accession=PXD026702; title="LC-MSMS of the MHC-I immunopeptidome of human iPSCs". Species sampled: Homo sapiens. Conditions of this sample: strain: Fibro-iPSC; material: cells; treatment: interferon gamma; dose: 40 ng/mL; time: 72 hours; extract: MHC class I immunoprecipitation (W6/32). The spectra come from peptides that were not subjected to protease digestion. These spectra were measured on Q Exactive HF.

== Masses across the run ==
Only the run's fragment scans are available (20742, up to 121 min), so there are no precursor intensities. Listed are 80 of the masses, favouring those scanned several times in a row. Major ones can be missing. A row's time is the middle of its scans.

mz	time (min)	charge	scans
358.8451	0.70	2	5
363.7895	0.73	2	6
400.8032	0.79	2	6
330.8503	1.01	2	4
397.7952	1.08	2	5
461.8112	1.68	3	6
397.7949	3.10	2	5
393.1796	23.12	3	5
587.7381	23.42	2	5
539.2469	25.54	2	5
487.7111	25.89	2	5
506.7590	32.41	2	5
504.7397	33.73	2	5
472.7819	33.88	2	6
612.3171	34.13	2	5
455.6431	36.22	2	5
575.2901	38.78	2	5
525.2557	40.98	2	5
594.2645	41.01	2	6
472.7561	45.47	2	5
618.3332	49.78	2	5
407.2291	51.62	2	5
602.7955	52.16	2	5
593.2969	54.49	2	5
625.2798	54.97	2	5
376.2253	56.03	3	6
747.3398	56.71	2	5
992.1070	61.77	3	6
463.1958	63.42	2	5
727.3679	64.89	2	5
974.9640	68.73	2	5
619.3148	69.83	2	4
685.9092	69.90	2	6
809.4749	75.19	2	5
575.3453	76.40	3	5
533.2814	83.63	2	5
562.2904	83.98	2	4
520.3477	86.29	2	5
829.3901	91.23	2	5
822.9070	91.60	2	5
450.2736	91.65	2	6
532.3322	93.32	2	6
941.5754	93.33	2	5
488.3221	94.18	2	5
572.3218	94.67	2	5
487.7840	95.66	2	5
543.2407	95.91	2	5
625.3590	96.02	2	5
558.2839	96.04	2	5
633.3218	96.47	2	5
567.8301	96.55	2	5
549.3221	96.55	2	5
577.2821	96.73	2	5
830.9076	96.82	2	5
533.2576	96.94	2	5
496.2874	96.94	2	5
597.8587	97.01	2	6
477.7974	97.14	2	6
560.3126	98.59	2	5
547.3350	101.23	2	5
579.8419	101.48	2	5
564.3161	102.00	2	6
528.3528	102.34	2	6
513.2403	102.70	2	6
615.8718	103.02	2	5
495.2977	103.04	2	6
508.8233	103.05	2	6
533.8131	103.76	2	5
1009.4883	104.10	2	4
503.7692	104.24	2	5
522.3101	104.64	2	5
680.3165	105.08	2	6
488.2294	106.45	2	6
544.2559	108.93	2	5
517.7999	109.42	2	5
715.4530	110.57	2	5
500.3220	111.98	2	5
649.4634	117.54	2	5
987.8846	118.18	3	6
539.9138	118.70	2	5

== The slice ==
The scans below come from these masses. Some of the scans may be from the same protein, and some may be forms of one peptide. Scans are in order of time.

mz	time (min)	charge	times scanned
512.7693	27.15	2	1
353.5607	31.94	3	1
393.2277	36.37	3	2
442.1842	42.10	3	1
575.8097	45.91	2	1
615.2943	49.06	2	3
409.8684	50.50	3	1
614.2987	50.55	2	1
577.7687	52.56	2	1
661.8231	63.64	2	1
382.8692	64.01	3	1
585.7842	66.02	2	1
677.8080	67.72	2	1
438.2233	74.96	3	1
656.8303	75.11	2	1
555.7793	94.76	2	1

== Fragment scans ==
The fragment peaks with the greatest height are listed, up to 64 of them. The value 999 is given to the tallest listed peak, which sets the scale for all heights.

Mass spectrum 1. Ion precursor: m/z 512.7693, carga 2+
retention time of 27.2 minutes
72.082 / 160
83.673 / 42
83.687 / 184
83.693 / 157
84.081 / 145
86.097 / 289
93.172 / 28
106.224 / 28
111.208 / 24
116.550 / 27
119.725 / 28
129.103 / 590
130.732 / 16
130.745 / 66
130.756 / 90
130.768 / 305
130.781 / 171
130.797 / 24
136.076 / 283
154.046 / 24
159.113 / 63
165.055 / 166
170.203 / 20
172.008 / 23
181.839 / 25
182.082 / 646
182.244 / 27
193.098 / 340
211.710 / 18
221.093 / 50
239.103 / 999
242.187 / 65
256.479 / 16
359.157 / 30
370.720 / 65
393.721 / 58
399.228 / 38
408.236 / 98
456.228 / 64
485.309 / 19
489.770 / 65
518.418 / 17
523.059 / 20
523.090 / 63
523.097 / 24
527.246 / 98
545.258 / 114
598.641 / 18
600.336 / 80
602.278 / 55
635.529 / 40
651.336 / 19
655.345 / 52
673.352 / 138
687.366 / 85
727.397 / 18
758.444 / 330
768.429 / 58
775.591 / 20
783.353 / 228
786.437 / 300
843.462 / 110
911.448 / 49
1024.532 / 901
Putative IDs:
1. LKKDDSVGY (confidence 0.99)
Annotated peaks: 239.103 = y2, 1024.532 = precursor, 182.082 = y1, 758.444 = a7, 786.437 = b7, 86.097 = imm L/I, 136.076 = imm Y, 783.353 = y7, 72.082 = imm V, 84.081 = imm K-NH3, 843.462 = b8, 687.366 = b6, 600.336 = b5, 242.187 = b2, 456.228 = y8^2, 768.429 = b7-H2O, 393.721 = b7^2, 221.093 = y2-H2O, 911.448 = y8, 359.157 = int. KDD, 485.309 = b4

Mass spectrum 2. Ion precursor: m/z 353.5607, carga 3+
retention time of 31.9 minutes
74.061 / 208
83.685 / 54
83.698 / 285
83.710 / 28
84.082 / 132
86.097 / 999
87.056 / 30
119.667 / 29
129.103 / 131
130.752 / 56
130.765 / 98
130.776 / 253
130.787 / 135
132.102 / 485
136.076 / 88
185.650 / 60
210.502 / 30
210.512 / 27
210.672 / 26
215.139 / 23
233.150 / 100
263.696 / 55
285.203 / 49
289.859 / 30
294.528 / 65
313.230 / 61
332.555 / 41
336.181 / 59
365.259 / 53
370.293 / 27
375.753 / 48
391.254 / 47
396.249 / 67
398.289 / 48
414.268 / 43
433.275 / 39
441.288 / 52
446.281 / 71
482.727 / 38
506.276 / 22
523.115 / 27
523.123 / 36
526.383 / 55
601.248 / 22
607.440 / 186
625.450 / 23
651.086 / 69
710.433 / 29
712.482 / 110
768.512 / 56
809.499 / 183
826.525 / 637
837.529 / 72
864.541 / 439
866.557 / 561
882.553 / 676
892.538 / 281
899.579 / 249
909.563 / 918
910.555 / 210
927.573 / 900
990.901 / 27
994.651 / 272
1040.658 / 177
Putative IDs:
1. RKIKVSNTL (confidence 0.99)
Annotated peaks: 86.097 = imm L/I, 909.563 = b8-H2O, 927.573 = b8, 826.525 = b7, 132.102 = y1, 899.579 = a8, 910.555 = b8-NH3, 74.061 = imm T, 607.440 = b5-H2O, 809.499 = b7-NH3, 84.082 = imm K-NH3, 712.482 = b6, 233.150 = y2, 313.230 = b5^2, 263.696 = b4^2, 526.383 = b4, 285.203 = b2, 398.289 = b3, 87.056 = imm N, 370.293 = a3, 625.450 = b5, 215.139 = y2-H2O

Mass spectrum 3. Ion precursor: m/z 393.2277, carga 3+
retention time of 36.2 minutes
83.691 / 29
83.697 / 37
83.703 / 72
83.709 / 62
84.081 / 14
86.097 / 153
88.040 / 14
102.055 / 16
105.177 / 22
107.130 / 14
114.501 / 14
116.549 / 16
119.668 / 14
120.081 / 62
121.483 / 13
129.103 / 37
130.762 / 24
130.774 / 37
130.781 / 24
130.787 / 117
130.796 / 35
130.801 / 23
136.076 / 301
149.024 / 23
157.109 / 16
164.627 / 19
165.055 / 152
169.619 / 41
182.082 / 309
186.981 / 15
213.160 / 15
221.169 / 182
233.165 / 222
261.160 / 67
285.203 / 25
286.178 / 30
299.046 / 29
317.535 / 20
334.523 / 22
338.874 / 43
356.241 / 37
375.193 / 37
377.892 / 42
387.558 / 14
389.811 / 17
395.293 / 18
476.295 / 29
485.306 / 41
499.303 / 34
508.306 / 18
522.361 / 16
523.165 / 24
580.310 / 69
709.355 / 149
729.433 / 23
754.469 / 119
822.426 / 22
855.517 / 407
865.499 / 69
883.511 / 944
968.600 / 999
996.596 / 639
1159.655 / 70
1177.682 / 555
Putative IDs:
1. RKALERELY (confidence 0.99)
Annotated peaks: 968.600 = a8, 883.511 = b7, 996.596 = b8, 855.517 = a7, 182.082 = y1, 136.076 = imm Y, 86.097 = imm L/I, 709.355 = y5, 754.469 = b6, 580.310 = y4, 865.499 = b7-H2O, 169.619 = b3-H2O^2, 356.241 = b3, 285.203 = b2, 102.055 = imm E, 84.081 = imm K-NH3

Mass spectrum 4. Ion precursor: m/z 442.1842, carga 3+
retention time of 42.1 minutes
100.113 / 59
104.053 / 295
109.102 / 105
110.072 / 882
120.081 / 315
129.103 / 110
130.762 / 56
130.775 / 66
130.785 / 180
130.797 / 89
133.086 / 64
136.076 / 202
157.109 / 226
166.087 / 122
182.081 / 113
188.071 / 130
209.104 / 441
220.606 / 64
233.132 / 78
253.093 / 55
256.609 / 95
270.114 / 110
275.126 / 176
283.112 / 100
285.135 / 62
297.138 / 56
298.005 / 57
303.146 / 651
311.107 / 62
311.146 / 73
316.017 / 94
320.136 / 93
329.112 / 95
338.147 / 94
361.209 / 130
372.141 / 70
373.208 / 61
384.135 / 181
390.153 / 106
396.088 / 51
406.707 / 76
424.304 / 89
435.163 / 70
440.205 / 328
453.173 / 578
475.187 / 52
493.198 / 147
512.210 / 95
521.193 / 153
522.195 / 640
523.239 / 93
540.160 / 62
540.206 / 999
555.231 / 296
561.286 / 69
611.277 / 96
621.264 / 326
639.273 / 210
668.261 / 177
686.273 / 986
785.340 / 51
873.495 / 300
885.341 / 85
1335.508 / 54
Putative IDs:
1. HAEDSVMDHHF (confidence 0.99)
Annotated peaks: 540.206 = b5, 686.273 = y5, 110.072 = imm H, 303.146 = y2, 522.195 = b5-H2O, 453.173 = b4, 209.104 = b2, 440.205 = y3, 621.264 = b6-H2O, 120.081 = imm F, 555.231 = y4, 104.053 = imm M, 639.273 = b6, 384.135 = int. MDH, 668.261 = y5-H2O, 275.126 = int. HH, 521.193 = int. MDHH, 166.087 = y1, 390.153 = int. DHH, 611.277 = a6, 512.210 = a5, 338.147 = b3, 885.341 = b8, 435.163 = b4-H2O, 220.606 = y3^2, 285.135 = y2-H2O, 253.093 = int. DH, 785.340 = y6

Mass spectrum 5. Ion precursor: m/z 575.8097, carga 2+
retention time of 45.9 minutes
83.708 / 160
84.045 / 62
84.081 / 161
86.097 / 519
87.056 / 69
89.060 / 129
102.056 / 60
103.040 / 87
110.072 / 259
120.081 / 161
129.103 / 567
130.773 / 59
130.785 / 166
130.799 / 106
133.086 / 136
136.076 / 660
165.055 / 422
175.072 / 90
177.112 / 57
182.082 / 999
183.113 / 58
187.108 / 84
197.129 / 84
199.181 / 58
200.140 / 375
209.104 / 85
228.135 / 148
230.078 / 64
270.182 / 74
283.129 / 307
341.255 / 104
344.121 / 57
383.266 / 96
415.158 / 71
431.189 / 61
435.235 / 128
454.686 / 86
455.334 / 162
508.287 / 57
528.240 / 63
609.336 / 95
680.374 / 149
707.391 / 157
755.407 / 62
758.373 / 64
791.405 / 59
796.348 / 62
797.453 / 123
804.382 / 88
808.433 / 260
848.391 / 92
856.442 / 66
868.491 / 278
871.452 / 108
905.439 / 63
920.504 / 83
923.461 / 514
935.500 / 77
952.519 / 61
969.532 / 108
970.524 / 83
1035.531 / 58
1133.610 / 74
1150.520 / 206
Putative IDs:
1. VKIINDNATY (confidence 0.99)
Annotated peaks: 182.082 = y1, 136.076 = imm Y, 86.097 = imm L/I, 283.129 = y2, 868.491 = b8, 84.081 = imm K-NH3, 797.453 = b7, 969.532 = b9, 341.255 = b3, 415.158 = int. NDNA, 87.056 = imm N, 905.439 = y8-H2O, 952.519 = b9-NH3, 344.121 = int. NDN
Likely interfering peptide: NLDQATRVAY, 2+, precursor 575.80. Ions: 228.135 = b2, 508.287 = y4, 609.336 = y5, 680.374 = y6, 808.433 = y7, 923.461 = y8

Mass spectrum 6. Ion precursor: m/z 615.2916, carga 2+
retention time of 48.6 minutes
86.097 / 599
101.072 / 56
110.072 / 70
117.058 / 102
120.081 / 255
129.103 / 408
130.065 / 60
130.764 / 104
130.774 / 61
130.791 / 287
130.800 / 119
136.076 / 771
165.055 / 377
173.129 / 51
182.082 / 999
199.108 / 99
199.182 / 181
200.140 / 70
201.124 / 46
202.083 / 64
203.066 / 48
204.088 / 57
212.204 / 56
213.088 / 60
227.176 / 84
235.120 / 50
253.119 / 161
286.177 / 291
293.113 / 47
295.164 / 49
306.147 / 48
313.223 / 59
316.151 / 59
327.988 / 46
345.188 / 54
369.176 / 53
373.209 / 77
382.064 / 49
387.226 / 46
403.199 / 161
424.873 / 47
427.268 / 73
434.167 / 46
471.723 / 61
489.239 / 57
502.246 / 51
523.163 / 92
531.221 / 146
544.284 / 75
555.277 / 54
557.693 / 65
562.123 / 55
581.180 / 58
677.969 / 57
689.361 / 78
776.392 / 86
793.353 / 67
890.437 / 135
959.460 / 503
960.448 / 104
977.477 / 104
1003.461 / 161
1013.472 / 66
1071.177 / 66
Putative IDs:
1. AKINFDSNSAY (confidence 0.99)
Annotated peaks: 182.082 = y1, 136.076 = imm Y, 86.097 = imm L/I, 959.460 = b9-H2O, 120.081 = imm F, 253.119 = y2, 890.437 = b8, 960.448 = b9-NH3, 977.477 = b9, 776.392 = b7, 689.361 = b6, 427.268 = b4, 200.140 = b2, 202.083 = int. SN, 313.223 = b3, 489.239 = b9^2, 345.188 = b6^2, 203.066 = int. DS

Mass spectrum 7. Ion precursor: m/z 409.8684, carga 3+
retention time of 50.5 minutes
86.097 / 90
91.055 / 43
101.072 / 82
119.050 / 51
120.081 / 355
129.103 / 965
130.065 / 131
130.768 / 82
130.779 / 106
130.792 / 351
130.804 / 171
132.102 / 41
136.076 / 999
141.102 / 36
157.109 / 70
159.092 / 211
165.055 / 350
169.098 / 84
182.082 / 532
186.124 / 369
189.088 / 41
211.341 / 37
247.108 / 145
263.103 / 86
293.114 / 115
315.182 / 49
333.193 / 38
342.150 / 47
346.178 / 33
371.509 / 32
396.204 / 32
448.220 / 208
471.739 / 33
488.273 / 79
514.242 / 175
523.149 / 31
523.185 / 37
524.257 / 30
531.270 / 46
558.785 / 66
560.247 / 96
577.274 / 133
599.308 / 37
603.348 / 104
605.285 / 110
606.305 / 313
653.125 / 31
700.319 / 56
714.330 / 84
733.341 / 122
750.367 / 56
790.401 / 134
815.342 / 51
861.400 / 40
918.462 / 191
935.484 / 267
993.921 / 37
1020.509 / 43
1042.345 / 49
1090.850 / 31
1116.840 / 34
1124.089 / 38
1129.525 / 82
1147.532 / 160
Putative IDs:
1. GKFDWRQQY (confidence 0.99)
Annotated peaks: 136.076 = imm Y, 182.082 = y1, 186.124 = b2, 120.081 = imm F, 159.092 = imm W, 448.220 = b4, 918.462 = b7, 790.401 = b6, 577.274 = y4-NH3, 293.114 = y2-NH3, 605.285 = int. FDWR, 169.098 = b2-NH3, 101.072 = imm Q, 315.182 = b3-H2O, 333.193 = b3, 599.308 = int. WRQQ

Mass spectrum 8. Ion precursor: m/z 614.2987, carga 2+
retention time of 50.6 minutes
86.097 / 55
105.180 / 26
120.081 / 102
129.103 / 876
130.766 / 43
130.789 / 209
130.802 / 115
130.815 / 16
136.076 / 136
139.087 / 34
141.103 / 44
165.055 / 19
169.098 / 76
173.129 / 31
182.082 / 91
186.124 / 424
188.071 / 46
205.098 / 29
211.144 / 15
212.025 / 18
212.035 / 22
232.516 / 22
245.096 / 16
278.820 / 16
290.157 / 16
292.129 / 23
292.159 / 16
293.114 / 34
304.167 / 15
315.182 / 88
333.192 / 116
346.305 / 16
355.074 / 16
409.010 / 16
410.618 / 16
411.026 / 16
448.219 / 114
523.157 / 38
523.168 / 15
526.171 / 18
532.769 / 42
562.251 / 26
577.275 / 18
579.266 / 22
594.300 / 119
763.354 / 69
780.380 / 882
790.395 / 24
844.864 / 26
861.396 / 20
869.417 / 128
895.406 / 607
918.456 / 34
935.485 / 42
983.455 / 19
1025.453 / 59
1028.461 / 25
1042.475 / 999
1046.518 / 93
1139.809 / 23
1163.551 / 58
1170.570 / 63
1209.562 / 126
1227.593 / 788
Same neutral mass as scan 7, at another charge and at about the same time. Recurring here: scan 7's b2, b3, b4, b6, b7 and y1.
Putative IDs:
1. GKFDWRQQY (confidence 0.99)
Annotated peaks: 1042.475 = y7, 780.380 = y5, 1227.593 = precursor, 895.406 = y6, 186.124 = b2, 136.076 = imm Y, 594.300 = y4, 333.192 = b3, 448.219 = b4, 120.081 = imm F, 1046.518 = b8, 182.082 = y1, 315.182 = b3-H2O, 169.098 = b2-NH3, 763.354 = y5-NH3, 1170.570 = y8, 1025.453 = y7-NH3, 918.456 = b7, 293.114 = y2-NH3, 790.395 = b6, 292.129 = y2-H2O, 577.275 = y4-NH3

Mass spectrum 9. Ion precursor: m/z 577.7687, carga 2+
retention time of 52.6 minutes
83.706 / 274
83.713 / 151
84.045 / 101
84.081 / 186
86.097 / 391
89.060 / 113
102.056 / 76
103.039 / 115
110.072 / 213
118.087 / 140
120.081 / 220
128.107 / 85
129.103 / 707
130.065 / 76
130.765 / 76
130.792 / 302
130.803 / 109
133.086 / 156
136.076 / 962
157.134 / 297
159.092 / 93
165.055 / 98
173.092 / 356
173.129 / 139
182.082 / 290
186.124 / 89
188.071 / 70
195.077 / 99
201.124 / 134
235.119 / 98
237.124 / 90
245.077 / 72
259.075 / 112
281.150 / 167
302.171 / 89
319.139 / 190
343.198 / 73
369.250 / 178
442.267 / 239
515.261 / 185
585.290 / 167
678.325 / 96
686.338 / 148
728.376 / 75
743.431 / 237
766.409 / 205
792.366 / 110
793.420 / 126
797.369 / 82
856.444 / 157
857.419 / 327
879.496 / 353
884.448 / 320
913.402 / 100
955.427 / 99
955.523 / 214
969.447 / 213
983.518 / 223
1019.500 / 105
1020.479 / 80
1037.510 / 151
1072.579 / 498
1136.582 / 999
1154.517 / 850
Putative IDs:
1. (pyro)-QLDETSHRW (confidence 0.90)
Annotated peaks: 1154.517 = precursor, 86.097 = imm L/I, 110.072 = imm H, 585.290 = y4, 686.338 = y5, 84.045 = a1, 159.092 = imm W, 797.369 = y6-H2O, 102.056 = imm E

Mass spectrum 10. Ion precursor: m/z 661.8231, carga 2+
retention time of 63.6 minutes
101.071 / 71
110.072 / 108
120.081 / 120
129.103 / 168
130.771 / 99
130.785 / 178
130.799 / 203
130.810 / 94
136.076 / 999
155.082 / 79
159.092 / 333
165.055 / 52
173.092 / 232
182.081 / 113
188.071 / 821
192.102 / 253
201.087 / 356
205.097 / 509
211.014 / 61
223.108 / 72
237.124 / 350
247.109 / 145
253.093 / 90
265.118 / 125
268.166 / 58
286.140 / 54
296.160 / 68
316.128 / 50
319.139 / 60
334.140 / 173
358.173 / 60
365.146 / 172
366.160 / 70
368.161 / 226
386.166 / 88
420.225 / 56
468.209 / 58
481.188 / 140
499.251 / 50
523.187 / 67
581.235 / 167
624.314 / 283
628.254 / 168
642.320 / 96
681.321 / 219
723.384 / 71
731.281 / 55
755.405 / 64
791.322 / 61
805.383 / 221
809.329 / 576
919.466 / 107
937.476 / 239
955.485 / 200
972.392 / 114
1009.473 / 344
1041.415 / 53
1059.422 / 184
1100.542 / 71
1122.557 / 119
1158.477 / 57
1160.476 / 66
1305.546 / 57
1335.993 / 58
Putative IDs:
1. EALGDNVKQYW (confidence 0.99)
Annotated peaks: 136.076 = imm Y, 205.097 = y1, 201.087 = b2, 1009.473 = y8, 159.092 = imm W, 624.314 = y4, 937.476 = b9-H2O, 173.092 = a2, 368.161 = y2, 681.321 = b7-H2O, 955.485 = b9, 1122.557 = y9, 386.166 = int. GDNV, 101.071 = imm Q, 723.384 = y5, 1100.542 = b10-H2O, 296.160 = b3-H2O, 468.209 = b5-H2O, 420.225 = int. KQY, 286.140 = int. LGD
Likely interfering peptide: YTSYPMHDFY, 2+, precursor 662.27. Ions: 182.081 = y1, 265.118 = b2, 581.235 = y4, 809.329 = y6, 972.392 = y7, 1059.422 = y8, 1160.476 = y9

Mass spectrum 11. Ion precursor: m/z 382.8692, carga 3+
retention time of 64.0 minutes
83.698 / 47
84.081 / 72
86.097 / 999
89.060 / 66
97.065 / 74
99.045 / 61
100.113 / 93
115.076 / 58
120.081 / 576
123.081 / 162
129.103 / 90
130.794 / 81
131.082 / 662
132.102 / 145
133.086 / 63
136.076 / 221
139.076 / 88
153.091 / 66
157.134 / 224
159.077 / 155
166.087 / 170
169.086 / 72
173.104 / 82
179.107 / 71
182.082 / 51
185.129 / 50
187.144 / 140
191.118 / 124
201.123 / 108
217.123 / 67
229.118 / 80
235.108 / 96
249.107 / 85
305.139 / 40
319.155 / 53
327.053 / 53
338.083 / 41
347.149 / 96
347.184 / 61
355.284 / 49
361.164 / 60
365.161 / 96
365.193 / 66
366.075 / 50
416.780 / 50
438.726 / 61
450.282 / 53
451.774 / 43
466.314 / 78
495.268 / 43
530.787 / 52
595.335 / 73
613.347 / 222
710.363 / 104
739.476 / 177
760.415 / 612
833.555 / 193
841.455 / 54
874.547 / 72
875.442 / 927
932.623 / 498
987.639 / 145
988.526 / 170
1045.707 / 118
Putative IDs:
1. SAIDFYRKF (confidence 0.99)
Annotated peaks: 86.097 = imm L/I, 875.442 = y6, 131.082 = a2, 760.415 = y5, 120.081 = imm F, 157.134 = int. AI-CO, 613.347 = y4, 136.076 = imm Y, 988.526 = y7, 166.087 = y1, 159.077 = b2, 201.123 = int. ID-CO, 229.118 = int. ID, 595.335 = y4-H2O, 84.081 = imm K-NH3, 450.282 = y3, 185.129 = int. AI

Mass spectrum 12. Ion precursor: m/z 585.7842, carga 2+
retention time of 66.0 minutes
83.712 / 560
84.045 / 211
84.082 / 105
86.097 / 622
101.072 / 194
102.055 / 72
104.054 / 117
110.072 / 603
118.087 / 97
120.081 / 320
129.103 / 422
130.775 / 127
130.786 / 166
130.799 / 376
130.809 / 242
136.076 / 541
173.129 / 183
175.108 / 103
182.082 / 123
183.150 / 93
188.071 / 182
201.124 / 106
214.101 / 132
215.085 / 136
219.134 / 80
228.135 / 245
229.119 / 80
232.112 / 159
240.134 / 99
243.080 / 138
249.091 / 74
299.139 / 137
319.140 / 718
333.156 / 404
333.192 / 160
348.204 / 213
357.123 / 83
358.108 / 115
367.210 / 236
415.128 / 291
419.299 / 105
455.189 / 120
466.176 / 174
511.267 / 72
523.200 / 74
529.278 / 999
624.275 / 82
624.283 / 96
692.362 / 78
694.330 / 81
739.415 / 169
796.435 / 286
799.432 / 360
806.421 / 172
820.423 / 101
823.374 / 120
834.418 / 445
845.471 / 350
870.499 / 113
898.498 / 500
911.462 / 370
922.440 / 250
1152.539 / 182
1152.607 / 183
Putative IDs:
1. QMDGPLPLHY (confidence 0.99)
Annotated peaks: 529.278 = y4, 319.140 = y2, 86.097 = imm L/I, 110.072 = imm H, 136.076 = imm Y, 834.418 = b8-H2O, 911.462 = y8, 415.128 = b4-NH3, 796.435 = y7, 348.204 = int. PLH, 84.045 = imm Q-NH3, 101.072 = a1, 739.415 = y6, 232.112 = a2, 243.080 = b2-NH3, 182.082 = y1, 104.054 = imm M, 358.108 = b3-NH3, 624.283 = b6-H2O, 357.123 = b3-H2O, 511.267 = y4-H2O

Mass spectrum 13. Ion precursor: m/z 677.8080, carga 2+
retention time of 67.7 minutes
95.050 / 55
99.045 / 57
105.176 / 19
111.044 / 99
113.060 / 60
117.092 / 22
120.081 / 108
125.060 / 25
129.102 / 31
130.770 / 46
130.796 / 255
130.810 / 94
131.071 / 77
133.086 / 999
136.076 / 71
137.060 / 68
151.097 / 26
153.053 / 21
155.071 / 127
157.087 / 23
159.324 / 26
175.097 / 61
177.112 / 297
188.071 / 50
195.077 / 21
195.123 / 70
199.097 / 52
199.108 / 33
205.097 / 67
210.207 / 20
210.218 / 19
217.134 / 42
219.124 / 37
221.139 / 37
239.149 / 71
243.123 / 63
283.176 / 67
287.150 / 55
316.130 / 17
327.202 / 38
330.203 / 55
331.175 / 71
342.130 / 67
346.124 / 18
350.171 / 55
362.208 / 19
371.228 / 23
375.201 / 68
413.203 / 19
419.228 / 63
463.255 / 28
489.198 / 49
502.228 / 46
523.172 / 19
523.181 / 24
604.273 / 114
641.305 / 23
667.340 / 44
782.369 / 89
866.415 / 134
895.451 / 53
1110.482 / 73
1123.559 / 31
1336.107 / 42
Putative IDs:
1. FPEDPQHLGEW (confidence 0.90)
Annotated peaks: 866.415 = y7, 604.273 = y10^2, 120.081 = imm F, 1110.482 = y9, 205.097 = y1, 489.198 = b4, 217.134 = a2, 641.305 = y5, 316.130 = y2-H2O

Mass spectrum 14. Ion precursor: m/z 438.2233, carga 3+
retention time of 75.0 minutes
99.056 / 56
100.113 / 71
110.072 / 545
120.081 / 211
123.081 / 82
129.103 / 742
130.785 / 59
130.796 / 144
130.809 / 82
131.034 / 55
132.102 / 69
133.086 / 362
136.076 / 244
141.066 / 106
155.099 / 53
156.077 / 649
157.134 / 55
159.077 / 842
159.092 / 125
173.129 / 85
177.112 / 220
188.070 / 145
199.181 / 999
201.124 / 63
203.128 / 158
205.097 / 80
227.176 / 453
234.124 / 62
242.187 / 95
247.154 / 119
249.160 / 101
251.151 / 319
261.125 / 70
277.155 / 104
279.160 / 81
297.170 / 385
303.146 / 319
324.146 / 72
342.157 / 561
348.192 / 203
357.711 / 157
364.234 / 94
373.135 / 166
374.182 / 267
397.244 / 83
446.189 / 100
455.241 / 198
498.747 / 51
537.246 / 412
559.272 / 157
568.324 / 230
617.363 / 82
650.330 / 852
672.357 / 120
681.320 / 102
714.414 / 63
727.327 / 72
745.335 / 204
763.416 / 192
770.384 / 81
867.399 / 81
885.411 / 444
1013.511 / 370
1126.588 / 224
Putative IDs:
1. DALKDSDLLHW (confidence 0.99)
Annotated peaks: 159.077 = a2, 342.157 = y2, 110.072 = imm H, 885.411 = y7, 1013.511 = y8, 568.324 = y4, 1126.588 = y9, 745.335 = b7, 455.241 = y3, 159.092 = imm W, 446.189 = int. KDSD, 364.234 = int. LLH, 867.399 = y7-H2O, 770.384 = y6, 205.097 = y1, 727.327 = b7-H2O, 324.146 = y2-H2O, 498.747 = y8-NH3^2

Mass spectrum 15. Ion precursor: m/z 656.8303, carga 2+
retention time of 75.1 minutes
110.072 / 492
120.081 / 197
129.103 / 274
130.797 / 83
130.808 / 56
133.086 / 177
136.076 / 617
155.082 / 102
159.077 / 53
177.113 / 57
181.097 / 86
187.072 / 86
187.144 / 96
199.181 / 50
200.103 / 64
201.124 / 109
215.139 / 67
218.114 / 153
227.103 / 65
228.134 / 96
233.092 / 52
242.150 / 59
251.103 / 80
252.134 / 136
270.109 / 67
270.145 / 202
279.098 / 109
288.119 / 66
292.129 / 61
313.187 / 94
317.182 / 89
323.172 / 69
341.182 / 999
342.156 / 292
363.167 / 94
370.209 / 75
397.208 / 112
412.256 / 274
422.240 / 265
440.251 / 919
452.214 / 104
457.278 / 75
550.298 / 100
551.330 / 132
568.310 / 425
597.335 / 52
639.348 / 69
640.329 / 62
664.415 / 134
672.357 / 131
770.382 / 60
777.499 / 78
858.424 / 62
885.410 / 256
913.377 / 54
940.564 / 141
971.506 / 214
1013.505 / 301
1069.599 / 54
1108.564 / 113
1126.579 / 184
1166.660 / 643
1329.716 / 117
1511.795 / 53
Same neutral mass as scan 14, in a different charge state and at about the same time. The peaks in common include that scan's y2, y6, y7 and y8.
Putative IDs:
1. DALKDSDLLHW (confidence 0.99)
Annotated peaks: 110.072 = imm H, 1013.505 = y8, 342.156 = y2, 885.410 = y7, 971.506 = b9, 1108.564 = b10, 187.072 = b2, 858.424 = b8, 770.382 = y6, 159.077 = a2

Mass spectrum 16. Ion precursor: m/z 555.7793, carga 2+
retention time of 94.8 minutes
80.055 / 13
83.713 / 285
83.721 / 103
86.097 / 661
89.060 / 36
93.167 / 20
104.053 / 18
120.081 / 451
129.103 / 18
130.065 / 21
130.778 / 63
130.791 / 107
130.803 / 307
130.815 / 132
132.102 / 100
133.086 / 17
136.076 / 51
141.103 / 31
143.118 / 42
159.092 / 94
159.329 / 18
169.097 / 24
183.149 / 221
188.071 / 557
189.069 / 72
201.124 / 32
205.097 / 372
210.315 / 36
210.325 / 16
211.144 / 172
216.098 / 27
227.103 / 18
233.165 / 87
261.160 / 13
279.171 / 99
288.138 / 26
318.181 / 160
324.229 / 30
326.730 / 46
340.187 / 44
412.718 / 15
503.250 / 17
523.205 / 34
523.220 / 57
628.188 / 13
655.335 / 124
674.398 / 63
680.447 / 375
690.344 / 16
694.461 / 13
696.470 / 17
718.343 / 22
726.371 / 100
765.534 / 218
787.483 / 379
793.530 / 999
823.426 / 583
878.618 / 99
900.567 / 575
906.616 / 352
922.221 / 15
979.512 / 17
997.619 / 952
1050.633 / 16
Putative IDs:
1. MGVPAFFRW (confidence 0.99)
Annotated peaks: 823.426 = y6, 120.081 = imm F, 205.097 = y1, 655.335 = y4, 726.371 = y5, 159.092 = imm W, 189.069 = b2, 288.138 = b3, 104.053 = imm M, 979.512 = y8
Likely interfering peptide: LPLLRTVLW, 2+, precursor 555.86. Ions: 211.144 = b2, 318.181 = y2, 324.229 = b3, 674.398 = y5, 694.461 = b6, 787.483 = y6, 793.530 = b7, 900.567 = y7, 906.616 = b8, 997.619 = y8

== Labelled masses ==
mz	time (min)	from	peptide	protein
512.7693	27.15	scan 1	LKKDDSVGY	EMC1
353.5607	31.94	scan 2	RKIKVSNTL	ATP6V1E1
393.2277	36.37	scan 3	RKALERELY	POLR2A
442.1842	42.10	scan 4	HAEDSVMDHHF	SERBP1
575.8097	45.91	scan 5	VKIINDNATY	NOP56
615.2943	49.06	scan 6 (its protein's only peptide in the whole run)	AKINFDSNSAY	SUCLA2 (rests on one peptide)
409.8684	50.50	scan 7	GKFDWRQQY	EMC1
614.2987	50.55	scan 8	GKFDWRQQY	EMC1
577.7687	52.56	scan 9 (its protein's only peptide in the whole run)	(pyro)-QLDETSHRW	KIF20A (rests on one peptide)
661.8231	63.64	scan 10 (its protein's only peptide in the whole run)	EALGDNVKQYW	TADA1 (rests on one peptide)
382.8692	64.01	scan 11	SAIDFYRKF	NAA50
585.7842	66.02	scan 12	QMDGPLPLHY	SESN1
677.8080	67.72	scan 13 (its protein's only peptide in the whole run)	FPEDPQHLGEW	ZSCAN18 (rests on one peptide)
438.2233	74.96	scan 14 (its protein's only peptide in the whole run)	DALKDSDLLHW	ANAPC5 (rests on one peptide)
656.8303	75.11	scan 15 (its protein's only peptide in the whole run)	DALKDSDLLHW	ANAPC5 (rests on one peptide)
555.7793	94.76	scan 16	MGVPAFFRW	XRN2

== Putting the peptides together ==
- Scans 1, 7 and 8: 2 peptides of ER membrane protein complex subunit 1 (EMC1, Q8N766). These scans cover residues 28-36 and 411-419 of its 993 residues.